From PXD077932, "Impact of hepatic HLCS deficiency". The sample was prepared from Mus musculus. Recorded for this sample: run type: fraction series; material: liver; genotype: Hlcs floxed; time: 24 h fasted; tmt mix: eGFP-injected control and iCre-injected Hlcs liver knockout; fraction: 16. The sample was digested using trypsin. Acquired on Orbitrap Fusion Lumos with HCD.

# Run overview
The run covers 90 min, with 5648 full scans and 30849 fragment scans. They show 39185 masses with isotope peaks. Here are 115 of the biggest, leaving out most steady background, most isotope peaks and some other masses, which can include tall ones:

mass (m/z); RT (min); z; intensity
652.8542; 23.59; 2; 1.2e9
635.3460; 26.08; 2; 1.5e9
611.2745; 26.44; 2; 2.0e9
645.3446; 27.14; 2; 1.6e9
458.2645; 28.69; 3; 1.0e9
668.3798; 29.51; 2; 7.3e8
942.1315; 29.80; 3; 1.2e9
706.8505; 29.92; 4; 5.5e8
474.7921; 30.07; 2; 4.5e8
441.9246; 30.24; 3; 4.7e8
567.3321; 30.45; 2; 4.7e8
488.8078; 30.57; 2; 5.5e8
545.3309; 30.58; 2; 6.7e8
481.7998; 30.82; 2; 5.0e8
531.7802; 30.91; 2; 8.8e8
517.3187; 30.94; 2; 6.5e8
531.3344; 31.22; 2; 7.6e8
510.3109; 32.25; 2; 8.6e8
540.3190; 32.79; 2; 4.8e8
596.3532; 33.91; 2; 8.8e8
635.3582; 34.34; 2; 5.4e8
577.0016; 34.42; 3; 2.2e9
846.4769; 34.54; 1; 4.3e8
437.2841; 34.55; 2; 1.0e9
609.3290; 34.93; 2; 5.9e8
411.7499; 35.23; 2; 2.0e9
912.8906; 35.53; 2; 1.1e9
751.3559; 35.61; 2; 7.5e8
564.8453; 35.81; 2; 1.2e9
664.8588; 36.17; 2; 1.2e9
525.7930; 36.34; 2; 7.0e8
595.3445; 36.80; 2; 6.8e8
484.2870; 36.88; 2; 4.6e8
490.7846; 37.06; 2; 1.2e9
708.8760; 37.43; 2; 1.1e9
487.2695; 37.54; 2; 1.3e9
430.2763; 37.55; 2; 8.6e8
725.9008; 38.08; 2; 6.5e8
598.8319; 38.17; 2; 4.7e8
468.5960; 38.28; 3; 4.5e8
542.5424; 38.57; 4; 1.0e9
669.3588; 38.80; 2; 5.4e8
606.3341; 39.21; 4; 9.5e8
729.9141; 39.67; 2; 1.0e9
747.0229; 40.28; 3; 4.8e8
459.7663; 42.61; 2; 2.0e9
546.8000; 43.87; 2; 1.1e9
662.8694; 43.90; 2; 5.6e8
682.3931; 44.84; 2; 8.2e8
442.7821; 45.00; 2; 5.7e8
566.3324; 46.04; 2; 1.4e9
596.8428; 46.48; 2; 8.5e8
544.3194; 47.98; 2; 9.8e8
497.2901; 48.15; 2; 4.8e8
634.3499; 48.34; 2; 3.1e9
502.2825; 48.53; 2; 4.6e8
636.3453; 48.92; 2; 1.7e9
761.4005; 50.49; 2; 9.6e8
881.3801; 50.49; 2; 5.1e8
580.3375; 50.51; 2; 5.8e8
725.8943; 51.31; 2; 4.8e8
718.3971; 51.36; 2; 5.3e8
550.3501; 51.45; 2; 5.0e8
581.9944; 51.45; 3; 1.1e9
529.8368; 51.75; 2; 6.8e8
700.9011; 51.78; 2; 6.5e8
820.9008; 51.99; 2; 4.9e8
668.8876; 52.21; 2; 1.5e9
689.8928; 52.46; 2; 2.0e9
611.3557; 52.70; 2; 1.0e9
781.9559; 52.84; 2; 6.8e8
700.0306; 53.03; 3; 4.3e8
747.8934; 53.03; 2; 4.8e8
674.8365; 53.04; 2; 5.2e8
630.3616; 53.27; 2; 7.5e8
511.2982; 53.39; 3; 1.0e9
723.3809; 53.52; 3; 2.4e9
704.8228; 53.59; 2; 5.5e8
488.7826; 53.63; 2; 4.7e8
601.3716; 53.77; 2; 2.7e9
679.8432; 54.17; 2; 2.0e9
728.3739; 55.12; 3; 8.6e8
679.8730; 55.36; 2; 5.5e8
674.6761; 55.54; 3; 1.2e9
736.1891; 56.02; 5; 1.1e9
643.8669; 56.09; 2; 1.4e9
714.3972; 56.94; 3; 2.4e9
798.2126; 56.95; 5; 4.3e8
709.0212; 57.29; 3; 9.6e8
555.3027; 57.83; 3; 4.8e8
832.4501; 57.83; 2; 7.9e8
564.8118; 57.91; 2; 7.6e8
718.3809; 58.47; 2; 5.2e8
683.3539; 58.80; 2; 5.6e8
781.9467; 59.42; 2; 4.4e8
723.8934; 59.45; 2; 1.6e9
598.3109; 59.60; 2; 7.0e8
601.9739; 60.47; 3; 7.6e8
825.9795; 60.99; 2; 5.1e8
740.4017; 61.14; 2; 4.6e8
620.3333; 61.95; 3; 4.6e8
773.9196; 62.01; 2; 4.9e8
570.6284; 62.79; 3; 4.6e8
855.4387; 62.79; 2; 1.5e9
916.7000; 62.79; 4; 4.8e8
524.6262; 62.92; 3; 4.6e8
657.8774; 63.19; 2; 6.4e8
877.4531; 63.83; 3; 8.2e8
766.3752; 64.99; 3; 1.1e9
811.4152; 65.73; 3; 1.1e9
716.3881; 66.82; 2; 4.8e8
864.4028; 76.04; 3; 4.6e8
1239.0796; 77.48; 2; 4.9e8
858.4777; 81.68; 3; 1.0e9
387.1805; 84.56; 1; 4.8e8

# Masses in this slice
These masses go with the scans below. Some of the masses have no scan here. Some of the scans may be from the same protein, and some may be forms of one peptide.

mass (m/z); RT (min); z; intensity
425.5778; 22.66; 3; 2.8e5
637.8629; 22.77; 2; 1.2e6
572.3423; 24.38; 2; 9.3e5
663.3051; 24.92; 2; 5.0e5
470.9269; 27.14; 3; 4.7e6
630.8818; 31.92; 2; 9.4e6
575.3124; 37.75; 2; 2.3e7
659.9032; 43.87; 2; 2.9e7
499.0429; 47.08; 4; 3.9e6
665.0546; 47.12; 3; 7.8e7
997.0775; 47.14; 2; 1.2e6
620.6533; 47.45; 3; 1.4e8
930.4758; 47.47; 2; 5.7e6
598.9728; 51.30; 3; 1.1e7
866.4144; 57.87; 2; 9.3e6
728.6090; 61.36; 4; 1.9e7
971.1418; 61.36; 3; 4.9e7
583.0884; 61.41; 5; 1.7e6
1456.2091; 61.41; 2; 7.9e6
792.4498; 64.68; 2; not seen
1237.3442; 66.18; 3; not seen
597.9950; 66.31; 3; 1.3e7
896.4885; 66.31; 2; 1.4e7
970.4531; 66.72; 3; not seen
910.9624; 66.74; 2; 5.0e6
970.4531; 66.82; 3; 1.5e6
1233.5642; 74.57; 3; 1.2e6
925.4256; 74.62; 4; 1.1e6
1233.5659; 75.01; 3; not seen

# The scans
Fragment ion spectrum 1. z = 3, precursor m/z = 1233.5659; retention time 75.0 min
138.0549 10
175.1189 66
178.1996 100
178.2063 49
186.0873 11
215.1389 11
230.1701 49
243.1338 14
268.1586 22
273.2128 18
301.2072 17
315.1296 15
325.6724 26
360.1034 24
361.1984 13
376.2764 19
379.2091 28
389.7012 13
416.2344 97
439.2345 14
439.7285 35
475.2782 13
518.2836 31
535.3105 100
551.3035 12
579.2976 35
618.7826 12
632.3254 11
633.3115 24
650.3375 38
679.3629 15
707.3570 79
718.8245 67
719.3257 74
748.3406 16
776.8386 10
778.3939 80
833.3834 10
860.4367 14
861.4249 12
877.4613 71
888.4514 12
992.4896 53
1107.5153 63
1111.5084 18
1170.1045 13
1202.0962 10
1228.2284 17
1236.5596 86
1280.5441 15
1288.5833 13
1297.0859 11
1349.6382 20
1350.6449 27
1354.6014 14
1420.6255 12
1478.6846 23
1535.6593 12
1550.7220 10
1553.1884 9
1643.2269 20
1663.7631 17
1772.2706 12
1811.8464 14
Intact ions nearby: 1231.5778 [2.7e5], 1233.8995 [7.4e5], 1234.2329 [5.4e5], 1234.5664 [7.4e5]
Possible identities:
* [TMT6plex]-ADYQAVDDEIEANIEEIDANEEDIDDGFRR [99%]
Protein: Calpain-2 catalytic subunit (Capn2, O08529)
Ions assigned: y1 = 175.1189 | y4 = 535.3105 | y4^2 = 268.1586 | y5 = 650.3375 | y5^2 = 325.6724 | y7^2 = 439.7285 | y12^2 = 718.8245 | b1 = 301.2072 | b2 = 416.2344 | b3 = 579.2976 | b4 = 707.3570 | b5 = 778.3939 | b6 = 877.4613 | b7 = 992.4896 | b8 = 1107.5153 | b9 = 1236.5596 | b10 = 1349.6382 | b11 = 1478.6846 | b13 = 1663.7631 | y4-NH3 = 518.2836 | y5-H2O = 632.3254 | y5-NH3 = 633.3115 | y6-NH3 = 748.3406 | y7-NH3 = 861.4249 | b6-NH3 = 860.4367 | a1 = 273.2128 | a3 = 551.3035 | a4 = 679.3629 | internal-AN = 186.0873 | internal-EI-CO = 215.1389 | internal-EI = 243.1338 | internal-EAN = 315.1296 | internal-DDE = 360.1034 | internal-GFR = 361.1984 | whole tag = 230.1701 | y12^2 13C = 719.3257 | b10 13C = 1350.6449

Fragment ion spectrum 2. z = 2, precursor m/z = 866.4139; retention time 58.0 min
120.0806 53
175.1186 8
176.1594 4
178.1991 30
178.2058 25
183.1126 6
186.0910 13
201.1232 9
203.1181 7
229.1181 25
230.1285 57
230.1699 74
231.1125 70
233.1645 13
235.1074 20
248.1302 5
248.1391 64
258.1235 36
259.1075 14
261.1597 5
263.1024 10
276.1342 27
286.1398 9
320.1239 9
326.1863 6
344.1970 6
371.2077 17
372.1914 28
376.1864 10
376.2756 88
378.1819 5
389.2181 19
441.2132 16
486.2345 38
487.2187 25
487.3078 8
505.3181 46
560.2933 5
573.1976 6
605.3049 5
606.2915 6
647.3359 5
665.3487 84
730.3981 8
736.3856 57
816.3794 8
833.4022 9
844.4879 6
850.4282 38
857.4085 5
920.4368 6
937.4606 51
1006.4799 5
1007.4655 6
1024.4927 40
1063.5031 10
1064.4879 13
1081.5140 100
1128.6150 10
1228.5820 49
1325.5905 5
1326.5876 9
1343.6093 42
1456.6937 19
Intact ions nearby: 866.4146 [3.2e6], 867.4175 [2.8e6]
Possible identities:
* QFLDFGSSNAC[Carbamidomethyl]EK[TMT6plex] [99%]
Protein: [Pyruvate dehydrogenase (acetyl-transferring)] kinase isozyme 2, mitochondrial (Pdk2, Q9JK42)
Ions assigned: y1 = 376.2756 | y2 = 505.3181 | y3 = 665.3487 | y4 = 736.3856 | y5 = 850.4282 | y6 = 937.4606 | y7 = 1024.4927 | y8 = 1081.5140 | y9 = 1228.5820 | y10 = 1343.6093 | y11 = 1456.6937 | b2 = 276.1342 | b3 = 389.2181 | y2-H2O = 487.3078 | y3-H2O = 647.3359 | y5-NH3 = 833.4022 | y6-NH3 = 920.4368 | y7-H2O = 1006.4799 | y7-NH3 = 1007.4655 | y8-H2O = 1063.5031 | y8-NH3 = 1064.4879 | y10-H2O = 1325.5905 | y10-NH3 = 1326.5876 | b2-H2O = 258.1235 | b2-NH3 = 259.1075 | b3-H2O = 371.2077 | b3-NH3 = 372.1914 | b4-H2O = 486.2345 | b4-NH3 = 487.2187 | a2 = 248.1391 | parent-H2O^2 = 857.4085 | internal-LD-CO = 201.1232 | internal-LD = 229.1181 | internal-FL-CO = 233.1645 | internal-DF-CO = 235.1074 | internal-FL = 261.1597 | internal-DF = 263.1024 | internal-DFG = 320.1239 | internal-FLD = 376.1864 | imm. F = 120.0806 | whole tag = 230.1699

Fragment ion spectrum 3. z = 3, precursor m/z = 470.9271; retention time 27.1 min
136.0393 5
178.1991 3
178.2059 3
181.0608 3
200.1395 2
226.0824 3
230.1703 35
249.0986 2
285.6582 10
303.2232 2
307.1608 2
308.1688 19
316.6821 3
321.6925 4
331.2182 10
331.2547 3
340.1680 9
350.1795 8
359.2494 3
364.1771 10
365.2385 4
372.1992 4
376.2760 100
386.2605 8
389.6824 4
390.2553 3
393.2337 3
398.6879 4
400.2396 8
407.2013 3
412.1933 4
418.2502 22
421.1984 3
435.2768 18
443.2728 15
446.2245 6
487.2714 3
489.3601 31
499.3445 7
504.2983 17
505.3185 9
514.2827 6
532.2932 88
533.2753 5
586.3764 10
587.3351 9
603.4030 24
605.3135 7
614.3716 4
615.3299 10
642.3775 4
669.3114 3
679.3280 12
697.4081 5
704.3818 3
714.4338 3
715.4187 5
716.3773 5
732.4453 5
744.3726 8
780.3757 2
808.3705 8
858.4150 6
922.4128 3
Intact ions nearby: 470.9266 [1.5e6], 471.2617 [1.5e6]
Possible identities:
* [TMT6plex]-TSNM[Oxidation]ENIK[TMT6plex] [99%]
Protein: Histamine N-methyltransferase (Hnmt, Q91VF2)
Ions assigned: y1 = 376.2760 | y2 = 489.3601 | y3 = 603.4030 | y4 = 732.4453 | b1 = 331.2182 | b2 = 418.2502 | b3 = 532.2932 | b4 = 679.3280 | b5 = 808.3705 | b6 = 922.4128 | y1-NH3 = 359.2494 | y3-NH3 = 586.3764 | y4-H2O = 714.4338 | y4-NH3 = 715.4187 | b2-H2O = 400.2396 | b3-H2O = 514.2827 | b4-CH4SO = 615.3299 | b5-CH4SO = 744.3726 | b6-CH4SO = 858.4150 | a1 = 303.2232 | a2 = 390.2553 | a3 = 504.2983 | a5 = 780.3757 | whole tag = 230.1703

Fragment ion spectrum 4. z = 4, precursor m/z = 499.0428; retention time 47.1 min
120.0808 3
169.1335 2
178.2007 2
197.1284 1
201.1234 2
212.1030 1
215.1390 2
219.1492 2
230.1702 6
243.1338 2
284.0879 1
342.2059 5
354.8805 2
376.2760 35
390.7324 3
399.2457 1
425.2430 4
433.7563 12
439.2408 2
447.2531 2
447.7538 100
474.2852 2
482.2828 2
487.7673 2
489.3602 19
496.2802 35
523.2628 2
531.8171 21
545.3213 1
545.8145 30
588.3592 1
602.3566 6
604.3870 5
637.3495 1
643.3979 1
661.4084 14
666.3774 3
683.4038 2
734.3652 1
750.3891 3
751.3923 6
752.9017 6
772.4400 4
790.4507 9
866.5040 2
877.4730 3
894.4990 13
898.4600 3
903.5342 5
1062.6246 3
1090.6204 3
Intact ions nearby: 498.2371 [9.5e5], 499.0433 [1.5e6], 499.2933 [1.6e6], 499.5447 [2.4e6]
Possible identities:
* [TMT6plex]-ARPEPNPVIEGDLK[TMT6plex] [99%]
Protein: NADH dehydrogenase [ubiquinone] 1 alpha subcomplex subunit 8 (Ndufa8, Q9DCJ5)
Ions assigned: y1 = 376.2760 | y2 = 489.3602 | y3 = 604.3870 | y4 = 661.4084 | y5 = 790.4507 | y6 = 903.5342 | b4 = 683.4038 | b4^2 = 342.2059 | b5^2 = 390.7324 | b6 = 894.4990 | b6^2 = 447.7538 | b7^2 = 496.2802 | b8 = 1090.6204 | b8^2 = 545.8145 | b9^2 = 602.3566 | b12^2 = 752.9017 | y4-H2O = 643.3979 | y5-H2O = 772.4400 | b4-NH3 = 666.3774 | b6-NH3 = 877.4730 | b6-NH3^2 = 439.2408 | b7-NH3^2 = 487.7673 | a6 = 866.5040 | a8 = 1062.6246 | internal-PV-CO = 169.1335 | internal-PV = 197.1284 | internal-PN = 212.1030 | internal-IE-CO = 215.1390 | internal-IE = 243.1338 | whole tag = 230.1702

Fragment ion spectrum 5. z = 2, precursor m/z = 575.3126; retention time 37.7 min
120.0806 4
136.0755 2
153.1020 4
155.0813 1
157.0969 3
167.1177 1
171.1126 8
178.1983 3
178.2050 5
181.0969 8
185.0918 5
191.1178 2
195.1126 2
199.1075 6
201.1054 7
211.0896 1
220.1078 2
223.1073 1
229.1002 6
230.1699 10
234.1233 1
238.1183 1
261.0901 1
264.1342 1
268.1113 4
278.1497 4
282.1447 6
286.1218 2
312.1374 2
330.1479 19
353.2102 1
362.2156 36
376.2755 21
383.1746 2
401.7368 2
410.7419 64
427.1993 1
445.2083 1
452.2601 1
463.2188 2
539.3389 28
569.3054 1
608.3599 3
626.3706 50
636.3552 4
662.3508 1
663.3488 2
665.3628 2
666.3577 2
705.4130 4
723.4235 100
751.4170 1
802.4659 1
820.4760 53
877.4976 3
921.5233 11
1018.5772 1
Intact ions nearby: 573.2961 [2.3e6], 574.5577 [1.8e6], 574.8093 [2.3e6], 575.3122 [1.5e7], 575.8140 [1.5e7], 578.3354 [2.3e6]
Possible identities:
* MPTPPSYK[TMT6plex] [99%]
Protein: Transketolase (Tkt, P40142)
Ions assigned: y1 = 376.2755 | y2 = 539.3389 | y3 = 626.3706 | y4 = 723.4235 | y4^2 = 362.2156 | y5 = 820.4760 | y5^2 = 410.7419 | y6 = 921.5233 | y7 = 1018.5772 | b2 = 229.1002 | b3 = 330.1479 | b4 = 427.1993 | y3-H2O = 608.3599 | y4-H2O = 705.4130 | y4-H2O^2 = 353.2102 | y5-H2O = 802.4659 | y5-H2O^2 = 401.7368 | y6-H2O^2 = 452.2601 | b2-H2O = 211.0896 | b3-H2O = 312.1374 | a2 = 201.1054 | internal-PS-CO = 157.0969 | internal-PP-CO = 167.1177 | internal-PT-CO = 171.1126 | internal-PT-H2O = 181.0969 | internal-PS = 185.0918 | internal-PP = 195.1126 | internal-PT = 199.1075 | internal-PPS-H2O = 264.1342 | internal-PPS = 282.1447 | internal-PPSY = 445.2083 | imm. Y = 136.0755 | whole tag = 230.1699

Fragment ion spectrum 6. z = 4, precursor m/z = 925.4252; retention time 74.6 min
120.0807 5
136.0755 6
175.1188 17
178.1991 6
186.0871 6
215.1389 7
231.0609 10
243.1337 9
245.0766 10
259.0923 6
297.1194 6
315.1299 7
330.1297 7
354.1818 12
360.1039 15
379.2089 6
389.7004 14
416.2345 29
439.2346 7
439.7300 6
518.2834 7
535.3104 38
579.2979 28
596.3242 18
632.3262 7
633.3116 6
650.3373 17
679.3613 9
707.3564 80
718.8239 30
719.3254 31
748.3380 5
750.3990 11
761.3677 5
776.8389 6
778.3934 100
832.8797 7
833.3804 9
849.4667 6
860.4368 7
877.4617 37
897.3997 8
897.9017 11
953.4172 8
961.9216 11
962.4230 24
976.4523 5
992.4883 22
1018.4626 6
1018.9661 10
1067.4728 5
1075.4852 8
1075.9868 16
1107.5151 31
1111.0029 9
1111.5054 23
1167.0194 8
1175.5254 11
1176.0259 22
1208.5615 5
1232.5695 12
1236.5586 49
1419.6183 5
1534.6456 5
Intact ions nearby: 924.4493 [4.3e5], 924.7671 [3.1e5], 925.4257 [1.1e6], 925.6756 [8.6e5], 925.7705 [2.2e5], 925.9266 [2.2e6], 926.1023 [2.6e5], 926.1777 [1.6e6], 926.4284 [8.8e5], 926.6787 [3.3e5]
Same neutral mass as scan 1, in a different charge state and at about the same time. The peaks in common include that scan's b7, b8, b9, y1, y4, y5, y7^2 and y12^2.
Possible identities:
* [TMT6plex]-ADYQAVDDEIEANIEEIDANEEDIDDGFRR [99%]
Protein: Calpain-2 catalytic subunit (Capn2, O08529)
Ions assigned: y1 = 175.1188 | y4 = 535.3104 | y5 = 650.3373 | y7^2 = 439.7300 | y12^2 = 718.8239 | y14^2 = 832.8797 | y15^2 = 897.3997 | y16^2 = 961.9216 | y17^2 = 1018.4626 | y18^2 = 1075.4852 | y19^2 = 1111.0029 | y20^2 = 1175.5254 | b2 = 416.2345 | b3 = 579.2979 | b4 = 707.3564 | b5 = 778.3934 | b6 = 877.4617 | b7 = 992.4883 | b8 = 1107.5151 | b9 = 1236.5586 | y4-NH3 = 518.2834 | y5-H2O = 632.3262 | y5-NH3 = 633.3116 | y6-NH3 = 748.3380 | y8-NH3 = 976.4523 | y12-NH3 = 1419.6183 | y13-NH3 = 1534.6456 | y16-NH3^2 = 953.4172 | y20-NH3^2 = 1167.0194 | b5-NH3 = 761.3677 | b6-NH3 = 860.4368 | a4 = 679.3613 | a5 = 750.3990 | a6 = 849.4667 | a9 = 1208.5615 | internal-AN = 186.0871 | internal-EI-CO = 215.1389 | internal-DD = 231.0609 | internal-EI = 243.1337 | internal-DE = 245.0766 | internal-EE = 259.0923 | internal-EAN-H2O = 297.1194 | internal-EAN = 315.1299 | internal-VDD = 330.1297 | internal-DDE = 360.1039 | imm. F = 120.0807 | imm. Y = 136.0755 | y12^2 13C = 719.3254 | y14^2 13C = 833.3804 | y15^2 13C = 897.9017 | y16^2 13C = 962.4230 | y17^2 13C = 1018.9661 | y18^2 13C = 1075.9868 | y19^2 13C = 1111.5054 | y20^2 13C = 1176.0259

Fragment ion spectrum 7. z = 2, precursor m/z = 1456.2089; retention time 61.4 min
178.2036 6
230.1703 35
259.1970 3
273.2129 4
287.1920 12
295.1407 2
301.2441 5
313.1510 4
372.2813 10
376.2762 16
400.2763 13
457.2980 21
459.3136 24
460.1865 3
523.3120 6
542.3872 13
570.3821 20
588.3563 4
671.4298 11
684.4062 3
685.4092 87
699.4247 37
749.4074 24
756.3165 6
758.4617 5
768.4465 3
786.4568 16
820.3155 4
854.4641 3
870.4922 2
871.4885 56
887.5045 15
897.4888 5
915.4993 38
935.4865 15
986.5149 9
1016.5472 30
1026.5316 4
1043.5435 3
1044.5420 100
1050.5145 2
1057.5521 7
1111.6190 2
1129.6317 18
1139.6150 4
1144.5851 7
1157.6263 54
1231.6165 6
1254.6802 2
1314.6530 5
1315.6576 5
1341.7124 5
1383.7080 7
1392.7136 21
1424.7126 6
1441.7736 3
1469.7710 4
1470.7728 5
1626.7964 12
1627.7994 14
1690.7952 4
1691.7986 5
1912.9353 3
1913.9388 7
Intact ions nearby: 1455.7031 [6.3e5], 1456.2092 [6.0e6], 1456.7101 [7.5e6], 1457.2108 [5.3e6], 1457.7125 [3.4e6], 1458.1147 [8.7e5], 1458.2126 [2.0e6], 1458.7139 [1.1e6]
Possible identities:
* [TMT6plex]-GLGLESEELPSQM[Oxidation]SSADWPEM[Oxidation]K[TMT6plex] [99%]
Protein: Alpha-methylacyl-CoA racemase (Amacr, O09174)
Ions assigned: y1 = 376.2762 | y2 = 523.3120 | y4 = 749.4074 | y5 = 935.4865 | y6 = 1050.5145 | b1 = 287.1920 | b2 = 400.2763 | b3 = 457.2980 | b4 = 570.3821 | b5 = 699.4247 | b6 = 786.4568 | b7 = 915.4993 | b8 = 1044.5420 | b9 = 1157.6263 | b10 = 1254.6802 | b11 = 1341.7124 | b12 = 1469.7710 | y2-CH4SO = 459.3136 | y3-CH4SO = 588.3563 | y4-CH4SO = 685.4092 | y5-CH4SO = 871.4885 | y6-CH4SO = 986.5149 | y7-CH4SO = 1057.5521 | y8-CH4SO = 1144.5851 | y9-CH4SO = 1231.6165 | y13-CH4SO = 1690.7952 | b6-H2O = 768.4465 | b7-H2O = 897.4888 | b8-H2O = 1026.5316 | b9-H2O = 1139.6150 | b17-CH4SO = 1912.9353 | a1 = 259.1970 | a2 = 372.2813 | a4 = 542.3872 | a5 = 671.4298 | a6 = 758.4617 | a7 = 887.5045 | a8 = 1016.5472 | a9 = 1129.6317 | a12 = 1441.7736 | internal-PSQ-H2O = 295.1407 | internal-PSQ = 313.1510 | internal-PSQM[Oxidation] = 460.1865 | whole tag = 230.1703 | b12 13C = 1470.7728 | y13-CH4SO 13C = 1691.7986 | b17-CH4SO 13C = 1913.9388

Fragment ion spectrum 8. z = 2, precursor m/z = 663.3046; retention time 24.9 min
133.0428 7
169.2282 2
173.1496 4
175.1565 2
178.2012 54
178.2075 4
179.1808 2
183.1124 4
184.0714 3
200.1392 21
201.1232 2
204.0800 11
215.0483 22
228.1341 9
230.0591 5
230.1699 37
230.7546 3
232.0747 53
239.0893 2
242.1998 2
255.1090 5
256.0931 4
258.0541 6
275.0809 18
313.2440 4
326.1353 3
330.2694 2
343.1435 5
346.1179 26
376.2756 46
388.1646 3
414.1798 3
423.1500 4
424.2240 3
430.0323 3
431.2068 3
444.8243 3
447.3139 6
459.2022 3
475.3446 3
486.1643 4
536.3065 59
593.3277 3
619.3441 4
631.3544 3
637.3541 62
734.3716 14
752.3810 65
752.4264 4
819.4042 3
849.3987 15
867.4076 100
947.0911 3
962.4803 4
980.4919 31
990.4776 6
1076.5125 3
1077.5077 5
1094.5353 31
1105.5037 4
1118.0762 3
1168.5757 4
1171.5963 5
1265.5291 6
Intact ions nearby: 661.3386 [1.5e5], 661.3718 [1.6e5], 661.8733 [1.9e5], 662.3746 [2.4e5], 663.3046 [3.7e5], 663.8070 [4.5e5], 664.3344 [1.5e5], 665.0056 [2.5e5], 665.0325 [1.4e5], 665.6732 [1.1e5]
Possible identities:
* AC[Carbamidomethyl]NLDDTC[Carbamidomethyl]K[TMT6plex] [99%]
Protein: GDNF family receptor alpha-1 (Gfra1, P97785)
Ions assigned: y1 = 376.2756 | y2 = 536.3065 | y3 = 637.3541 | y4 = 752.3810 | y5 = 867.4076 | y6 = 980.4919 | y7 = 1094.5353 | b2 = 232.0747 | b3 = 346.1179 | b4 = 459.2022 | y3-H2O = 619.3441 | y4-H2O = 734.3716 | y5-H2O = 849.3987 | y6-H2O = 962.4803 | y7-NH3 = 1077.5077 | a2 = 204.0800 | a4 = 431.2068 | internal-NL-CO = 200.1392 | internal-NL = 228.1341 | internal-C[Carbamidomethyl]N = 275.0809 | internal-C[Carbamidomethyl]NL = 388.1646 | imm. C(cam) = 133.0428 | whole tag = 230.1699

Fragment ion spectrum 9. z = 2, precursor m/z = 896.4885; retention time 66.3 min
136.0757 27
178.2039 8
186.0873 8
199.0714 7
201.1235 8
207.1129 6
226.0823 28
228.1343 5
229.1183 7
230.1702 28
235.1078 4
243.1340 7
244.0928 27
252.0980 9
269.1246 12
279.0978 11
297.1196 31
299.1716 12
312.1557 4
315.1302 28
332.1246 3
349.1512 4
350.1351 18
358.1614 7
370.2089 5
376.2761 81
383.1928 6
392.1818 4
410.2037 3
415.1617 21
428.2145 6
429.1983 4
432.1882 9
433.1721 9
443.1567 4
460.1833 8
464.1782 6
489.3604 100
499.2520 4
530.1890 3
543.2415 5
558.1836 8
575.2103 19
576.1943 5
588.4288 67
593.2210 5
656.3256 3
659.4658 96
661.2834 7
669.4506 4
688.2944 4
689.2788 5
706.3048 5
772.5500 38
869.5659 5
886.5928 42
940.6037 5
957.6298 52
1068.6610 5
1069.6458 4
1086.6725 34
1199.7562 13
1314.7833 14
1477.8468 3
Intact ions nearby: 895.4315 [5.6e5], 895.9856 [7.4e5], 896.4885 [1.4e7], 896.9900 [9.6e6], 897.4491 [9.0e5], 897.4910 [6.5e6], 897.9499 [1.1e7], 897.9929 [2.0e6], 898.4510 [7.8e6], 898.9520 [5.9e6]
Possible identities:
* ENAYDLEANLAVLK[TMT6plex] [99%]
Protein: Eukaryotic translation initiation factor 3 subunit K (Eif3k, Q9DBZ5)
Ions assigned: y1 = 376.2761 | y2 = 489.3604 | y3 = 588.4288 | y4 = 659.4658 | y5 = 772.5500 | y6 = 886.5928 | y7 = 957.6298 | y8 = 1086.6725 | y9 = 1199.7562 | y10 = 1314.7833 | y11 = 1477.8468 | b2 = 244.0928 | b3 = 315.1302 | b5 = 593.2210 | b6 = 706.3048 | y6-NH3 = 869.5659 | y7-NH3 = 940.6037 | y8-H2O = 1068.6610 | y8-NH3 = 1069.6458 | b2-H2O = 226.0823 | b3-H2O = 297.1196 | b4-H2O = 460.1833 | b5-H2O = 575.2103 | b5-NH3 = 576.1943 | b6-H2O = 688.2944 | b6-NH3 = 689.2788 | internal-NA = 186.0873 | internal-DL-CO = 201.1235 | internal-AY-CO = 207.1129 | internal-NL = 228.1343 | internal-DL = 229.1183 | internal-AY = 235.1078 | internal-LE = 243.1340 | internal-YD = 279.0978 | internal-ANL = 299.1716 | internal-NAY = 349.1512 | internal-AYD = 350.1351 | internal-DLE = 358.1614 | internal-ANLA = 370.2089 | internal-YDL = 392.1818 | internal-LEAN = 428.2145 | internal-DLEA = 429.1983 | internal-NAYD = 464.1782 | imm. Y = 136.0757 | whole tag = 230.1702

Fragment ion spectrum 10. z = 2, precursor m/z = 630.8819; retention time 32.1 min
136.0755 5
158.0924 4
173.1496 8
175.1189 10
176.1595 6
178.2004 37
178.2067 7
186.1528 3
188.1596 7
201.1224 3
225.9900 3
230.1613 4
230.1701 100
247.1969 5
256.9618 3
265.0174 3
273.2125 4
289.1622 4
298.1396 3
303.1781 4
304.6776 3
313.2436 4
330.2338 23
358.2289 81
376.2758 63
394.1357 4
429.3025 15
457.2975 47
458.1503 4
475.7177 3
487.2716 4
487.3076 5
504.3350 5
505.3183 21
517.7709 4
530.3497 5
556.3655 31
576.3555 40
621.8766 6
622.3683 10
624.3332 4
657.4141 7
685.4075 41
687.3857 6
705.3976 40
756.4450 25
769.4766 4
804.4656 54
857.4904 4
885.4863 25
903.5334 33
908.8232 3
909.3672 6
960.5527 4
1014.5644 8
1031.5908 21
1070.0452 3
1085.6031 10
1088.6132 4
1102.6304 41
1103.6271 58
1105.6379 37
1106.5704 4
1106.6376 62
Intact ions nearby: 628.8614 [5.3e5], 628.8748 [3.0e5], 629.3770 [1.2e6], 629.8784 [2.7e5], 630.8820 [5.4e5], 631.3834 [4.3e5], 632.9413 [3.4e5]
Possible identities:
* [TMT6plex]-QVVEAEK[TMT6plex] [99%]
Protein: SEC23-interacting protein (Sec23ip, G3X928)
Ions assigned: y1 = 376.2758 | y2 = 505.3183 | y3 = 576.3555 | y4 = 705.3976 | y5 = 804.4656 | y6 = 903.5334 | b1 = 358.2289 | b2 = 457.2975 | b3 = 556.3655 | b4 = 685.4075 | b5 = 756.4450 | b6 = 885.4863 | y2-H2O = 487.3076 | y4-H2O = 687.3857 | a1 = 330.2338 | a2 = 429.3025 | a4 = 657.4141 | a6 = 857.4904 | parent-H2O^2 = 621.8766 | parent-NH3^2 = 622.3683 | whole tag = 230.1701

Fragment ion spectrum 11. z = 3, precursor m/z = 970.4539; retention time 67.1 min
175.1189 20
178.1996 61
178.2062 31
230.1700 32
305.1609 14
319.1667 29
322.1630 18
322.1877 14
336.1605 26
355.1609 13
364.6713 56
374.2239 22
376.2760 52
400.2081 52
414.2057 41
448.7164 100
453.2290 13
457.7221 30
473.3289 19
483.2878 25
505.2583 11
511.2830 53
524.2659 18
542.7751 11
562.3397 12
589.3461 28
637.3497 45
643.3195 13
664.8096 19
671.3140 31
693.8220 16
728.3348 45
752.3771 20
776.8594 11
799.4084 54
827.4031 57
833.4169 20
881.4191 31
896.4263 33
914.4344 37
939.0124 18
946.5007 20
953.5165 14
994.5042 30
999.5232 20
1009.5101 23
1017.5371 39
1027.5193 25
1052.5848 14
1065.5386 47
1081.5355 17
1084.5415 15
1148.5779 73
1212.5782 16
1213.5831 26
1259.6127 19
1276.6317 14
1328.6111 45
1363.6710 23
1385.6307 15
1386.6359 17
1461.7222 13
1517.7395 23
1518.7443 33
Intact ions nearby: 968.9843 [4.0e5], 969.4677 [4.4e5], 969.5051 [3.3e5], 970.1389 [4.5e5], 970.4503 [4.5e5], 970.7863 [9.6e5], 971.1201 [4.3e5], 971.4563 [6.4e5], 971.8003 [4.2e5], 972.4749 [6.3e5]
Possible identities:
* [TMT6plex]-GSHC[Carbamidomethyl]GVSIGEDGPSQM[Oxidation]ALEDLAMFR [98%]
Protein: Transketolase (Tkt, P40142)
Ions assigned: y1 = 175.1189 | y2 = 322.1877 | y3 = 453.2290 | y4 = 524.2659 | y5 = 637.3497 | y6 = 752.3771 | y7 = 881.4191 | y8 = 994.5042 | y9 = 1065.5386 | y10 = 1212.5782 | b2 = 374.2239 | b3 = 511.2830 | b4 = 671.3140 | b4^2 = 336.1605 | b5 = 728.3348 | b5^2 = 364.6713 | b6 = 827.4031 | b6^2 = 414.2057 | b7 = 914.4344 | b7^2 = 457.7221 | b8 = 1027.5193 | b9 = 1084.5415 | b9^2 = 542.7751 | b10 = 1213.5831 | b11 = 1328.6111 | b11^2 = 664.8096 | b12 = 1385.6307 | y2-NH3 = 305.1609 | y10-CH4SO = 1148.5779 | y11-CH4SO = 1276.6317 | y12-CH4SO = 1363.6710 | y14-CH4SO = 1517.7395 | b7-H2O = 896.4263 | b7-H2O^2 = 448.7164 | b8-H2O = 1009.5101 | b8-H2O^2 = 505.2583 | a3 = 483.2878 | a4 = 643.3195 | a6 = 799.4084 | a8 = 999.5232 | whole tag = 230.1700 | b12 13C = 1386.6359 | y14-CH4SO 13C = 1518.7443

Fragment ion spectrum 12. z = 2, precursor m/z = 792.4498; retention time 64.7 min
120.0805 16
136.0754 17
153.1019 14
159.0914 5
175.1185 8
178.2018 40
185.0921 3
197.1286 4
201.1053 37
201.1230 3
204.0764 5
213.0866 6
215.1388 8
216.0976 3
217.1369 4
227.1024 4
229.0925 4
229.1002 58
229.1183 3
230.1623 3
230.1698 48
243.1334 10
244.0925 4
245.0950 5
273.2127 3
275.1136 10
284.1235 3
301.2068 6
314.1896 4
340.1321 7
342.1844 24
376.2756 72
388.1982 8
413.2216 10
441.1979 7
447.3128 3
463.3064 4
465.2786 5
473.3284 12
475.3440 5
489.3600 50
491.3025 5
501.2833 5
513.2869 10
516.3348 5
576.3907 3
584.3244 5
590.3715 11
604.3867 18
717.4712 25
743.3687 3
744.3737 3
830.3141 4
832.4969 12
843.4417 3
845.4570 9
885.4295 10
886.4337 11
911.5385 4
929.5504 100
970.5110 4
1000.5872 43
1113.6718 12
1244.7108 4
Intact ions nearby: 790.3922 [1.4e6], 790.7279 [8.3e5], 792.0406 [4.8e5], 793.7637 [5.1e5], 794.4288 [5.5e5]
Possible identities:
* LEPMIAPDLDLK[TMT6plex] [99%]
Protein: SEC23-interacting protein (Sec23ip, G3X928)
Ions assigned: y1 = 376.2756 | y2 = 489.3600 | y3 = 604.3867 | y4 = 717.4712 | y5 = 832.4969 | y6 = 929.5504 | y6^2 = 465.2786 | y7 = 1000.5872 | y8 = 1113.6718 | y9 = 1244.7108 | b2 = 243.1334 | y6-H2O = 911.5385 | a2 = 215.1388 | internal-PD-CO = 185.0921 | internal-PM-CO = 201.1053 | internal-DL-CO = 201.1230 | internal-PD = 213.0866 | internal-EP = 227.1024 | internal-PM = 229.1002 | internal-DL = 229.1183 | internal-APD = 284.1235 | internal-PMI = 342.1844 | internal-PMIA = 413.2216 | internal-PDLD = 441.1979 | whole tag = 230.1698

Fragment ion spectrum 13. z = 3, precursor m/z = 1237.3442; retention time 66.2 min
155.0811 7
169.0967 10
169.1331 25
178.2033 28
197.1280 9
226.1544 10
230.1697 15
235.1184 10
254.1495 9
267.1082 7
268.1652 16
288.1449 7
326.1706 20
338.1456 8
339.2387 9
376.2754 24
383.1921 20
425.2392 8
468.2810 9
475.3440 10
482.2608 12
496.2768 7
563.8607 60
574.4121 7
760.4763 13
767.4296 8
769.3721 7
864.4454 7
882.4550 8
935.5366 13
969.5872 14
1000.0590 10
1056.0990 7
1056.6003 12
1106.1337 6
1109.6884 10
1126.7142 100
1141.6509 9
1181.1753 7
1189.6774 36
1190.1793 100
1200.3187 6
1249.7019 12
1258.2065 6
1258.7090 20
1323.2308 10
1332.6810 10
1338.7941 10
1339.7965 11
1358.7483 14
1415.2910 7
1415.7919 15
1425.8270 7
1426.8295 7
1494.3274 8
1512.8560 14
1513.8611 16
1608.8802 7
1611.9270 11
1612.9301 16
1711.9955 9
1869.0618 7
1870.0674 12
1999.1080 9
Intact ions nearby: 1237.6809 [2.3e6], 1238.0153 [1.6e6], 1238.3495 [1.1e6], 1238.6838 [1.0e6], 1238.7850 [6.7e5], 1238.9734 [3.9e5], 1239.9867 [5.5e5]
Possible identities:
* [TMT6plex]-ESEAFHLIK[TMT6plex]AVSVLLNFSQEEENM[Oxidation]LK[TMT6plex] as its M+1 isotope [55%]
Protein: Golgin subfamily A member 1 (Golga1, Q9CW79), if the peptide is right
Ions assigned: y1 = 376.2754 | b9 = 1513.8611 | b13 = 1870.0674 | b13^2 = 935.5366 | whole tag = 230.1697

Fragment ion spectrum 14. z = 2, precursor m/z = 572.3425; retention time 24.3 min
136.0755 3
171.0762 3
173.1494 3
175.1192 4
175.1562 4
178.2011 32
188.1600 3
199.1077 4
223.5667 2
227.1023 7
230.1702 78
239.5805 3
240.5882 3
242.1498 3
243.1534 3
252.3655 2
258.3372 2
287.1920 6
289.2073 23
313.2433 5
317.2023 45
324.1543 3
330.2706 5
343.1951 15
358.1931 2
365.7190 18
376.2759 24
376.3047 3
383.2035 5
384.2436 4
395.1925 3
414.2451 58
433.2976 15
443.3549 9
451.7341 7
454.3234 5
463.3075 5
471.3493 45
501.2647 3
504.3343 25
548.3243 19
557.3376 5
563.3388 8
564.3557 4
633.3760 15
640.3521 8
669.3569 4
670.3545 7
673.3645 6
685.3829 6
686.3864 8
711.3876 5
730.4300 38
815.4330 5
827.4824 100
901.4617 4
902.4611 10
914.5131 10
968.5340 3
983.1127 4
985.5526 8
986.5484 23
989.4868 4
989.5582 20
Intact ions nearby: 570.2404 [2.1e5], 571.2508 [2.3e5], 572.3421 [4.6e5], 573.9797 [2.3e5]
Possible identities:
* [TMT6plex]-SPPEAGK[TMT6plex] [99%]
Protein: Protein GPR107 (Gpr107, Q8BUV8)
Ions assigned: y1 = 376.2759 | y2 = 433.2976 | y3 = 504.3343 | y4 = 633.3760 | y5 = 730.4300 | y5^2 = 365.7190 | y6 = 827.4824 | y6^2 = 414.2451 | b1 = 317.2023 | b4 = 640.3521 | b5 = 711.3876 | a1 = 289.2073 | parent-H2O^2 = 563.3388 | internal-PE-CO = 199.1077 | internal-PE = 227.1023 | internal-PPE = 324.1543 | internal-PPEA = 395.1925 | whole tag = 230.1702

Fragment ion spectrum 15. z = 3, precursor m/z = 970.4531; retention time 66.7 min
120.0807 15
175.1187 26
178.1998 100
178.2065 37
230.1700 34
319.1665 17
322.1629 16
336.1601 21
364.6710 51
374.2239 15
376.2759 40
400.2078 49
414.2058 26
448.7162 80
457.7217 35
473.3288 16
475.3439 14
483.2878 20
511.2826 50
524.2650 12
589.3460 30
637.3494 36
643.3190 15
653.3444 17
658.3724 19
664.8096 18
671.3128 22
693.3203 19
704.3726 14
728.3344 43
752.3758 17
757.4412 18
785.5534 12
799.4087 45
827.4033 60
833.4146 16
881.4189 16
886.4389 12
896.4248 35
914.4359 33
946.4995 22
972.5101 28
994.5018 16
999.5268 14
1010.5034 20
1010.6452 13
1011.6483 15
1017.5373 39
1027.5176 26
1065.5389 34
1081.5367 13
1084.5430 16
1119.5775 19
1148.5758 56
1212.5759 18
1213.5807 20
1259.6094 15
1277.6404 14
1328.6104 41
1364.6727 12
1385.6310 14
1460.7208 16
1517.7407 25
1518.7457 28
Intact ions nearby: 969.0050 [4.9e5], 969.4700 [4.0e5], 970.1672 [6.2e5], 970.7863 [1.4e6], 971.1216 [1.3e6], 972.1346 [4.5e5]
The same precursor as scan 11 and at about the same time. Recurring here: that scan's y1, y4, y5, y6, y7, y8, y9 and y10.
Possible identities:
* [TMT6plex]-GSHC[Carbamidomethyl]GVSIGEDGPSQM[Oxidation]ALEDLAMFR [99%]
Protein: Transketolase (Tkt, P40142)
Ions assigned: y1 = 175.1187 | y4 = 524.2650 | y5 = 637.3494 | y6 = 752.3758 | y7 = 881.4189 | y8 = 994.5018 | y9 = 1065.5389 | y10 = 1212.5759 | b2 = 374.2239 | b3 = 511.2826 | b4 = 671.3128 | b4^2 = 336.1601 | b5 = 728.3344 | b5^2 = 364.6710 | b6 = 827.4033 | b6^2 = 414.2058 | b7 = 914.4359 | b7^2 = 457.7217 | b8 = 1027.5176 | b9 = 1084.5430 | b10 = 1213.5807 | b11 = 1328.6104 | b11^2 = 664.8096 | b12 = 1385.6310 | b12^2 = 693.3203 | y10-CH4SO = 1148.5758 | y13-CH4SO = 1460.7208 | y14-CH4SO = 1517.7407 | b7-H2O = 896.4248 | b7-H2O^2 = 448.7162 | a3 = 483.2878 | a4 = 643.3190 | a6 = 799.4087 | a7 = 886.4389 | a8 = 999.5268 | imm. F = 120.0807 | whole tag = 230.1700 | y14-CH4SO 13C = 1518.7457

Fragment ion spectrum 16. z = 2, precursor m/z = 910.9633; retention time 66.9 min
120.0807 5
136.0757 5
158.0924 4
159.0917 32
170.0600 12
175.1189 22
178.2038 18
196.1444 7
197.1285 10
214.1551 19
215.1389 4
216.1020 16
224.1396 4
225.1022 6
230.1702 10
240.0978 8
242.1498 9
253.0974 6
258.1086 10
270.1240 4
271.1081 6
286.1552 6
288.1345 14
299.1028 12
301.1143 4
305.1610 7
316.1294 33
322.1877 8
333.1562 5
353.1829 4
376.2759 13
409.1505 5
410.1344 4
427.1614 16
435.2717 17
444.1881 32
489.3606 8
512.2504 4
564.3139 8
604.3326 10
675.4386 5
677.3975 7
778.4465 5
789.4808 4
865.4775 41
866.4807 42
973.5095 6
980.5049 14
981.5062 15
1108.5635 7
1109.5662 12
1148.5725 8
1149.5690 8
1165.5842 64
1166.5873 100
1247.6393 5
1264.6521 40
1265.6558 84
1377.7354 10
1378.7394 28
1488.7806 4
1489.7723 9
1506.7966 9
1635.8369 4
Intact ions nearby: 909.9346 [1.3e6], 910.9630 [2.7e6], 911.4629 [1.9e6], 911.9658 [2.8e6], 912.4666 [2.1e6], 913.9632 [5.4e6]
Possible identities:
* WEQIVGQDSTLEIFR [99%]
Protein: Cytochrome P450 4A12A (Cyp4a12a, Q91WL5)
Ions assigned: y1 = 175.1189 | y2 = 322.1877 | y3 = 435.2717 | y4 = 564.3139 | y5 = 677.3975 | y6 = 778.4465 | y7 = 865.4775 | y8 = 980.5049 | y9 = 1108.5635 | y10 = 1165.5842 | y11 = 1264.6521 | y12 = 1377.7354 | b2 = 316.1294 | b3 = 444.1881 | y1-NH3 = 158.0924 | y2-NH3 = 305.1610 | y13-NH3 = 1488.7806 | b3-NH3 = 427.1614 | a2 = 288.1345 | internal-TL-H2O = 197.1285 | internal-QI-CO = 214.1551 | internal-TL = 215.1389 | internal-EQ-H2O = 240.0978 | internal-QI = 242.1498 | internal-EQ = 258.1086 | internal-GQD = 301.1143 | imm. F = 120.0807 | imm. W = 159.0917 | y7 13C = 866.4807 | y8 13C = 981.5062

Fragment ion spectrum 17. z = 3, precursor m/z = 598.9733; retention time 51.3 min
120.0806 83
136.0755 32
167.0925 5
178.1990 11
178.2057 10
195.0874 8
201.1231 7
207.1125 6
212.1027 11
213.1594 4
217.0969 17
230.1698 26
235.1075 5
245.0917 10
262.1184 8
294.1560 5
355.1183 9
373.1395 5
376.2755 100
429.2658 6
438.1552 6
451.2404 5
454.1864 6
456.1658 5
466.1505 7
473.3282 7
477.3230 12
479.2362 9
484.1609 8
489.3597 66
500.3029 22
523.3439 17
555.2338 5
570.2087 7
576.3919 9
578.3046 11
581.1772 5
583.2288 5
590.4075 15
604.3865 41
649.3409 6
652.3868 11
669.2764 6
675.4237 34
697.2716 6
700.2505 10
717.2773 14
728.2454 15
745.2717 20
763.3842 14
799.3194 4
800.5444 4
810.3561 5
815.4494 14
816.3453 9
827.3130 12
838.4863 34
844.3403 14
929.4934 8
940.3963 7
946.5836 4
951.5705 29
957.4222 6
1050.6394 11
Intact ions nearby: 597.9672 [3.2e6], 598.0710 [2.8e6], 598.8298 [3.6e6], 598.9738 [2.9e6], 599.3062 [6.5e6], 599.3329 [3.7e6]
Possible identities:
* FNEC[Carbamidomethyl]GHVLYADIK[TMT6plex] [99%]
Protein: Heterogeneous nuclear ribonucleoprotein M (Hnrnpm, Q9D0E1)
Ions assigned: y1 = 376.2755 | y2 = 489.3597 | y3 = 604.3865 | y4 = 675.4237 | y5 = 838.4863 | y6 = 951.5705 | y7 = 1050.6394 | b2 = 262.1184 | b6 = 745.2717 | b6^2 = 373.1395 | b7 = 844.3403 | b8 = 957.4222 | b2-NH3 = 245.0917 | b6-NH3 = 728.2454 | b7-NH3 = 827.3130 | b8-NH3 = 940.3963 | a6 = 717.2773 | a7 = 816.3453 | internal-GH-CO = 167.0925 | internal-GH = 195.0874 | internal-YA-CO = 207.1125 | internal-VL = 213.1594 | internal-YA = 235.1075 | internal-GHV = 294.1560 | internal-C[Carbamidomethyl]GH = 355.1183 | internal-C[Carbamidomethyl]GHV = 454.1864 | internal-EC[Carbamidomethyl]GH = 484.1609 | imm. F = 120.0806 | imm. Y = 136.0755 | whole tag = 230.1698

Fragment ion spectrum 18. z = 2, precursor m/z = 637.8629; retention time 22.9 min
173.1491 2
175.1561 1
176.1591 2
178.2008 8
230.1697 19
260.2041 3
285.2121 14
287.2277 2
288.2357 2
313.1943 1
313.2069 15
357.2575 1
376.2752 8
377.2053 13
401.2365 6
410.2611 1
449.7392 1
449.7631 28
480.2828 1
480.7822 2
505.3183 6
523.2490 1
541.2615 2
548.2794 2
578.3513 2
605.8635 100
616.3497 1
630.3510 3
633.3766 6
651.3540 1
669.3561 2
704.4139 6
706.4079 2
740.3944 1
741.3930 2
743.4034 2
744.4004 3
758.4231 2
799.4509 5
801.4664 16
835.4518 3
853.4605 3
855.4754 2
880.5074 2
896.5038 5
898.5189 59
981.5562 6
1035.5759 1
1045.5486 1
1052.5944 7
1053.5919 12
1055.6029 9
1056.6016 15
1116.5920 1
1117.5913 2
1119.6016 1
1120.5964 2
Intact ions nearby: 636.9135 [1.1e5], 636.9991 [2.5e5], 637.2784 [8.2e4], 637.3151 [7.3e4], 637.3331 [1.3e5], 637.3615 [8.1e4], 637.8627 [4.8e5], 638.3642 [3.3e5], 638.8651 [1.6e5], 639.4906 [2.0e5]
Possible identities:
* [TMT6plex]-M[Oxidation]PPAQEK[TMT6plex] [99%]
Protein: Tapasin (Tapbp, Q9R233)
Ions assigned: y1 = 376.2752 | y2 = 505.3183 | y3 = 633.3766 | y4 = 704.4139 | y5 = 801.4664 | y5^2 = 401.2365 | y6 = 898.5189 | y6^2 = 449.7631 | b1 = 377.2053 | y3-NH3 = 616.3497 | y6-H2O = 880.5074 | b2-CH4SO = 410.2611 | b4-CH4SO = 578.3513 | b5-CH4SO = 706.4079 | b6-CH4SO = 835.4518 | parent-CH4SO^2 = 605.8635 | internal-PPAQE = 523.2490 | whole tag = 230.1697

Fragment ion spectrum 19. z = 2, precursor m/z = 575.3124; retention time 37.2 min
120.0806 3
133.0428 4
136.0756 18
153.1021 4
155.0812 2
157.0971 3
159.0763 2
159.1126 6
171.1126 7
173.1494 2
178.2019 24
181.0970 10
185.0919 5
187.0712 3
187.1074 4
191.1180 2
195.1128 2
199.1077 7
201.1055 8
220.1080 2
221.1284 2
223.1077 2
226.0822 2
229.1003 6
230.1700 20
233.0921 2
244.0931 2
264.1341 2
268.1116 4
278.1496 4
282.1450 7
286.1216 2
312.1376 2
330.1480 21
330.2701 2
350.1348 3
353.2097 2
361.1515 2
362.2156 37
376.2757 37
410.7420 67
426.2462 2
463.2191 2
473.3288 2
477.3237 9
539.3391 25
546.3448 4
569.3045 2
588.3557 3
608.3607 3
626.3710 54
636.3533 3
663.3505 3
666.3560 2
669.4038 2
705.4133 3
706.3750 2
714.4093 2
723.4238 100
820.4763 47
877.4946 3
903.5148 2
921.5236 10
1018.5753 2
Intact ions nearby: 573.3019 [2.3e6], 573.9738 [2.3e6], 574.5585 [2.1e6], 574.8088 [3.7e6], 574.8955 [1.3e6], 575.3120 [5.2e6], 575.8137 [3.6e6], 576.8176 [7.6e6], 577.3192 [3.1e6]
Same precursor as scan 5. Recurring here: that scan's y2, y3, y4, y4^2, y5, y5^2, y6 and y7.
Possible identities:
* MPTPPSYK[TMT6plex] [99%]
Protein: Transketolase (Tkt, P40142)
Ions assigned: y1 = 376.2757 | y2 = 539.3391 | y3 = 626.3710 | y4 = 723.4238 | y4^2 = 362.2156 | y5 = 820.4763 | y5^2 = 410.7420 | y6 = 921.5236 | y7 = 1018.5753 | b2 = 229.1003 | b3 = 330.1480 | y3-H2O = 608.3607 | y4-H2O = 705.4133 | y4-H2O^2 = 353.2097 | y6-H2O = 903.5148 | b3-H2O = 312.1376 | a2 = 201.1055 | internal-PS-CO = 157.0971 | internal-PT-CO = 171.1126 | internal-PT-H2O = 181.0970 | internal-PS = 185.0919 | internal-PP = 195.1128 | internal-PT = 199.1077 | internal-PPS-H2O = 264.1341 | internal-PPS = 282.1450 | imm. Y = 136.0756 | whole tag = 230.1700

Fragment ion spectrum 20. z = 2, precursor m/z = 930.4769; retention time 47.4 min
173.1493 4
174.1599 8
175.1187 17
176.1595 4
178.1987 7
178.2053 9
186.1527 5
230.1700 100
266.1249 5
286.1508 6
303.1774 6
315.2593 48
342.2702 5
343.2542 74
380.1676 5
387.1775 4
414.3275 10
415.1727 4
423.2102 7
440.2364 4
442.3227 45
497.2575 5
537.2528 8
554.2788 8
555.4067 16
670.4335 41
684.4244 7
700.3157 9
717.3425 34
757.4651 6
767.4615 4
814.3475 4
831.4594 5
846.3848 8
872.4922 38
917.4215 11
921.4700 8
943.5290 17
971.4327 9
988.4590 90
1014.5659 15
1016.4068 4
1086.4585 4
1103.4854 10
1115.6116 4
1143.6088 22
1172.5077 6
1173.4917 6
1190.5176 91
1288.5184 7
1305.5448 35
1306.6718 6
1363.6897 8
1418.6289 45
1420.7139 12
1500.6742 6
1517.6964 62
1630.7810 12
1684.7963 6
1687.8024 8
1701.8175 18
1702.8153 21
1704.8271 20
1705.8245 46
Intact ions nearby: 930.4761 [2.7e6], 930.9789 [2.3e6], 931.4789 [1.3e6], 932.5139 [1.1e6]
Possible identities:
* [TMT6plex]-IVLDSDAAEYGGHQR [99%]
Protein: 1,4-alpha-glucan-branching enzyme (Gbe1, Q9D6Y9)
Ions assigned: y1 = 175.1187 | y2 = 303.1774 | y3 = 440.2364 | y4 = 497.2575 | y5 = 554.2788 | y6 = 717.3425 | y7 = 846.3848 | y8 = 917.4215 | y9 = 988.4590 | y10 = 1103.4854 | y11 = 1190.5176 | y12 = 1305.5448 | y13 = 1418.6289 | y14 = 1517.6964 | b1 = 343.2542 | b2 = 442.3227 | b3 = 555.4067 | b4 = 670.4335 | b5 = 757.4651 | b6 = 872.4922 | b7 = 943.5290 | b8 = 1014.5659 | b9 = 1143.6088 | b10 = 1306.6718 | b11 = 1363.6897 | b12 = 1420.7139 | y2-NH3 = 286.1508 | y3-NH3 = 423.2102 | y5-NH3 = 537.2528 | y6-NH3 = 700.3157 | y9-NH3 = 971.4327 | y10-NH3 = 1086.4585 | y11-H2O = 1172.5077 | y11-NH3 = 1173.4917 | y12-NH3 = 1288.5184 | y14-NH3 = 1500.6742 | a1 = 315.2593 | a2 = 414.3275 | a9 = 1115.6116 | parent-H2O^2 = 921.4700 | internal-HQ = 266.1249 | internal-GGHQ = 380.1676 | internal-YGGH = 415.1727 | whole tag = 230.1700

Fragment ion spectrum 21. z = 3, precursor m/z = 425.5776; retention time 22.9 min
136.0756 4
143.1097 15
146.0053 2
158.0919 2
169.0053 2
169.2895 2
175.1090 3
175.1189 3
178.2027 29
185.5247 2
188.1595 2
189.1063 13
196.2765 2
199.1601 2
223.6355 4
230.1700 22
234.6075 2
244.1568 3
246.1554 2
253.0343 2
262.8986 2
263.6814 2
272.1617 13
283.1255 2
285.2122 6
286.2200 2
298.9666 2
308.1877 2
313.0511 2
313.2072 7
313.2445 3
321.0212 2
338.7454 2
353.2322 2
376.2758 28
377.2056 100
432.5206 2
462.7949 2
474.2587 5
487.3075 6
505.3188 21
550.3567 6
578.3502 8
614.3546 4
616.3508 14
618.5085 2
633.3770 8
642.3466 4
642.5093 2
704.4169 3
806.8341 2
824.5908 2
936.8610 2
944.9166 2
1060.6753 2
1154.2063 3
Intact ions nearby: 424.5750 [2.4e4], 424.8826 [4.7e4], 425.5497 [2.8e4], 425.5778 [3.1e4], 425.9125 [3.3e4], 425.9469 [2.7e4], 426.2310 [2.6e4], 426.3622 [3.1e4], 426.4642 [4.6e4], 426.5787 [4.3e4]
The same neutral mass as scan 18, in a different charge state and at about the same time. Shared peaks include that scan's b1, y1, y2, y3 and y4.
Possible identities:
* [TMT6plex]-M[Oxidation]PPAQEK[TMT6plex] [99%]
Protein: Tapasin (Tapbp, Q9R233)
Ions assigned: y1 = 376.2758 | y2 = 505.3188 | y3 = 633.3770 | y4 = 704.4169 | b1 = 377.2056 | b2 = 474.2587 | b4 = 642.3466 | y2-H2O = 487.3075 | y2-H2O^2 = 244.1568 | y3-NH3 = 616.3508 | y3-H2O^2 = 308.1877 | b4-CH4SO = 578.3502 | a4 = 614.3546 | whole tag = 230.1700

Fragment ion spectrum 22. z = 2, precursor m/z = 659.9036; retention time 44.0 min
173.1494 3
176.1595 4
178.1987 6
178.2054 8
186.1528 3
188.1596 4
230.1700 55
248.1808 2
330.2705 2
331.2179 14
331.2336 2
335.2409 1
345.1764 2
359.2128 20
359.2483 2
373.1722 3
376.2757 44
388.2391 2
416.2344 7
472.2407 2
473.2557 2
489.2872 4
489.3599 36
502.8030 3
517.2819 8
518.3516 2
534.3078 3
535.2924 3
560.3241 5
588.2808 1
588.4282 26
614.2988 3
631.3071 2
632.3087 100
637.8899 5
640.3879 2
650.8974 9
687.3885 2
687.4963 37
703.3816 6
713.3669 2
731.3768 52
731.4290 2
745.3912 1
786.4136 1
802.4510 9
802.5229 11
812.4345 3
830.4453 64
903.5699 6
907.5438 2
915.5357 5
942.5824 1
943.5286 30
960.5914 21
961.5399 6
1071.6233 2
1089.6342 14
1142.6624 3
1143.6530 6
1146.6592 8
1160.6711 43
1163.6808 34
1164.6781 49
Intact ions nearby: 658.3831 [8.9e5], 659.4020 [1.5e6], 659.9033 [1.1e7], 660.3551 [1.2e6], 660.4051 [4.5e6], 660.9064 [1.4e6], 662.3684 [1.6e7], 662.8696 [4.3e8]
Possible identities:
* [TMT6plex]-EGTDVVIK[TMT6plex] [99%]
Protein: Isoleucine--tRNA ligase, mitochondrial (Iars2, Q8BIJ6)
Ions assigned: y1 = 376.2757 | y2 = 489.3599 | y3 = 588.4282 | y4 = 687.4963 | y5 = 802.5229 | y6 = 903.5699 | y7 = 960.5914 | b1 = 359.2128 | b2 = 416.2344 | b3 = 517.2819 | b4 = 632.3087 | b5 = 731.3768 | b6 = 830.4453 | b7 = 943.5286 | y1-NH3 = 359.2483 | y7-H2O = 942.5824 | b4-H2O = 614.2988 | b5-H2O = 713.3669 | b6-H2O = 812.4345 | a1 = 331.2179 | a2 = 388.2391 | a3 = 489.2872 | a5 = 703.3816 | a6 = 802.4510 | a7 = 915.5357 | parent-H2O^2 = 650.8974 | internal-GTDV = 373.1722 | whole tag = 230.1700

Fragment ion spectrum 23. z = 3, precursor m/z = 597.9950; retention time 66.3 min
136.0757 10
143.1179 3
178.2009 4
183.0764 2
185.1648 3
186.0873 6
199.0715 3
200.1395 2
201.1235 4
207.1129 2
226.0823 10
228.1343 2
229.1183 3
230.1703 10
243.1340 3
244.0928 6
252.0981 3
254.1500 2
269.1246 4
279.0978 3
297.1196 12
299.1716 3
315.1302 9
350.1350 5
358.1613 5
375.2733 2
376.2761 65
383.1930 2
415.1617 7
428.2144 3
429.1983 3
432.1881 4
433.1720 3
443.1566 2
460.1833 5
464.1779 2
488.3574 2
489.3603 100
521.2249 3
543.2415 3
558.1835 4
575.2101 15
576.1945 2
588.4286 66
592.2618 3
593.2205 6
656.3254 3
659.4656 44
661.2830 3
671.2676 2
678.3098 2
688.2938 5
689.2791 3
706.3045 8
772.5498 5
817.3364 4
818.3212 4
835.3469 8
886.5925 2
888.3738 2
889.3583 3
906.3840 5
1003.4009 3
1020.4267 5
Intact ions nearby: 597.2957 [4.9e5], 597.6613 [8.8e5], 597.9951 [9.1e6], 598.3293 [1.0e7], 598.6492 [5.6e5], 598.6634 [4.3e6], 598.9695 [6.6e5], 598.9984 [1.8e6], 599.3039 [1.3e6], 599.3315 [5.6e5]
The same neutral mass as scan 9, in a different charge state and at about the same time. Shared peaks include scan 9's b5, b6, y1, y2, y3, y4, y5 and y6.
Possible identities:
* ENAYDLEANLAVLK[TMT6plex] [99%]
Protein: Eukaryotic translation initiation factor 3 subunit K (Eif3k, Q9DBZ5)
Ions assigned: y1 = 376.2761 | y2 = 489.3603 | y3 = 588.4286 | y4 = 659.4656 | y5 = 772.5498 | y6 = 886.5925 | b2 = 244.0928 | b3 = 315.1302 | b5 = 593.2205 | b6 = 706.3045 | b7 = 835.3469 | b8 = 906.3840 | b9 = 1020.4267 | b2-H2O = 226.0823 | b3-H2O = 297.1196 | b4-H2O = 460.1833 | b5-H2O = 575.2101 | b5-NH3 = 576.1945 | b6-H2O = 688.2938 | b6-NH3 = 689.2791 | b7-H2O = 817.3364 | b7-NH3 = 818.3212 | b8-H2O = 888.3738 | b8-NH3 = 889.3583 | b9-NH3 = 1003.4009 | a6 = 678.3098 | internal-NA = 186.0873 | internal-NL-CO = 200.1395 | internal-DL-CO = 201.1235 | internal-NL = 228.1343 | internal-DL = 229.1183 | internal-LE = 243.1340 | internal-YD = 279.0978 | internal-ANL = 299.1716 | internal-AYD = 350.1350 | internal-DLE = 358.1613 | internal-LEAN = 428.2144 | internal-DLEA = 429.1983 | internal-NAYD = 464.1779 | internal-YDLE = 521.2249 | imm. Y = 136.0757 | whole tag = 230.1703

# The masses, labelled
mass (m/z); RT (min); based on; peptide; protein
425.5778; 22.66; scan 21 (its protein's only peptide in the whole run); [TMT6plex]-M[Oxidation]PPAQEK[TMT6plex]; Tapbp (rests on one peptide)
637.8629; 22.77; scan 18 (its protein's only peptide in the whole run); [TMT6plex]-M[Oxidation]PPAQEK[TMT6plex]; Tapbp (rests on one peptide)
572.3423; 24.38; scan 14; [TMT6plex]-SPPEAGK[TMT6plex]; Gpr107
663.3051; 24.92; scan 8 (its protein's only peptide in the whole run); AC[Carbamidomethyl]NLDDTC[Carbamidomethyl]K[TMT6plex]; Gfra1 (rests on one peptide)
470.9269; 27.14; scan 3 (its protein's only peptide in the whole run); [TMT6plex]-TSNM[Oxidation]ENIK[TMT6plex]; Hnmt (rests on one peptide)
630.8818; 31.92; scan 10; [TMT6plex]-QVVEAEK[TMT6plex]; Sec23ip
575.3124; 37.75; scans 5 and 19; MPTPPSYK[TMT6plex]; Tkt
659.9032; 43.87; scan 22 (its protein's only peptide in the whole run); [TMT6plex]-EGTDVVIK[TMT6plex]; Iars2 (rests on one peptide)
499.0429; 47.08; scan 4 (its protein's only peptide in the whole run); [TMT6plex]-ARPEPNPVIEGDLK[TMT6plex]; Ndufa8 (rests on one peptide)
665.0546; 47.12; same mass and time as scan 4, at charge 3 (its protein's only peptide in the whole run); [TMT6plex]-ARPEPNPVIEGDLK[TMT6plex]; Ndufa8 (rests on one peptide)
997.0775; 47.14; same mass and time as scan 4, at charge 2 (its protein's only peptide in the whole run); [TMT6plex]-ARPEPNPVIEGDLK[TMT6plex]; Ndufa8 (rests on one peptide)
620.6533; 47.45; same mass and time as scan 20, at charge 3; [TMT6plex]-IVLDSDAAEYGGHQR; Gbe1
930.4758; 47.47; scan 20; [TMT6plex]-IVLDSDAAEYGGHQR; Gbe1
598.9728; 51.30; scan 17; FNEC[Carbamidomethyl]GHVLYADIK[TMT6plex]; Hnrnpm
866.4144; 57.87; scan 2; QFLDFGSSNAC[Carbamidomethyl]EK[TMT6plex]; Pdk2
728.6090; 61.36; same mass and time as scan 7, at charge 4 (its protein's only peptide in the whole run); [TMT6plex]-GLGLESEELPSQM[Oxidation]SSADWPEM[Oxidation]K[TMT6plex]; Amacr (rests on one peptide)
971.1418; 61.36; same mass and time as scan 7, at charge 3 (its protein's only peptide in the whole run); [TMT6plex]-GLGLESEELPSQM[Oxidation]SSADWPEM[Oxidation]K[TMT6plex]; Amacr (rests on one peptide)
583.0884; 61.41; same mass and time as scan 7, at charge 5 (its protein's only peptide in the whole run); [TMT6plex]-GLGLESEELPSQM[Oxidation]SSADWPEM[Oxidation]K[TMT6plex]; Amacr (rests on one peptide)
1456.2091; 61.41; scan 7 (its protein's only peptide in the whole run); [TMT6plex]-GLGLESEELPSQM[Oxidation]SSADWPEM[Oxidation]K[TMT6plex]; Amacr (rests on one peptide)
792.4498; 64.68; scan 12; LEPMIAPDLDLK[TMT6plex]; Sec23ip
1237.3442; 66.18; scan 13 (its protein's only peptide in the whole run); [TMT6plex]-ESEAFHLIK[TMT6plex]AVSVLLNFSQEEENM[Oxidation]LK[TMT6plex] as its M+1 isotope (uncertain); Golga1, if the peptide is right (rests on one peptide)
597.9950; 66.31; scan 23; ENAYDLEANLAVLK[TMT6plex]; Eif3k
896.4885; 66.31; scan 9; ENAYDLEANLAVLK[TMT6plex]; Eif3k
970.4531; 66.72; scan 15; [TMT6plex]-GSHC[Carbamidomethyl]GVSIGEDGPSQM[Oxidation]ALEDLAMFR; Tkt
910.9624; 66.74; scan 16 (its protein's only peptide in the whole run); WEQIVGQDSTLEIFR; Cyp4a12a (rests on one peptide)
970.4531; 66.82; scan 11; [TMT6plex]-GSHC[Carbamidomethyl]GVSIGEDGPSQM[Oxidation]ALEDLAMFR; Tkt
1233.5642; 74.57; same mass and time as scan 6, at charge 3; [TMT6plex]-ADYQAVDDEIEANIEEIDANEEDIDDGFRR; Capn2
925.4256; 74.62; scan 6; [TMT6plex]-ADYQAVDDEIEANIEEIDANEEDIDDGFRR; Capn2
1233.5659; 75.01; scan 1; [TMT6plex]-ADYQAVDDEIEANIEEIDANEEDIDDGFRR; Capn2

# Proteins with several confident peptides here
- Scans 5, 11, 15 and 19: 2 peptides of Transketolase (Tkt, P40142). These scans cover residues 303-310 and 414-438 of its 623 residues.
- Scans 10 and 12: 2 peptides of SEC23-interacting protein (Sec23ip, G3X928). These scans cover residues 829-840 and 914-920 of its 998 residues.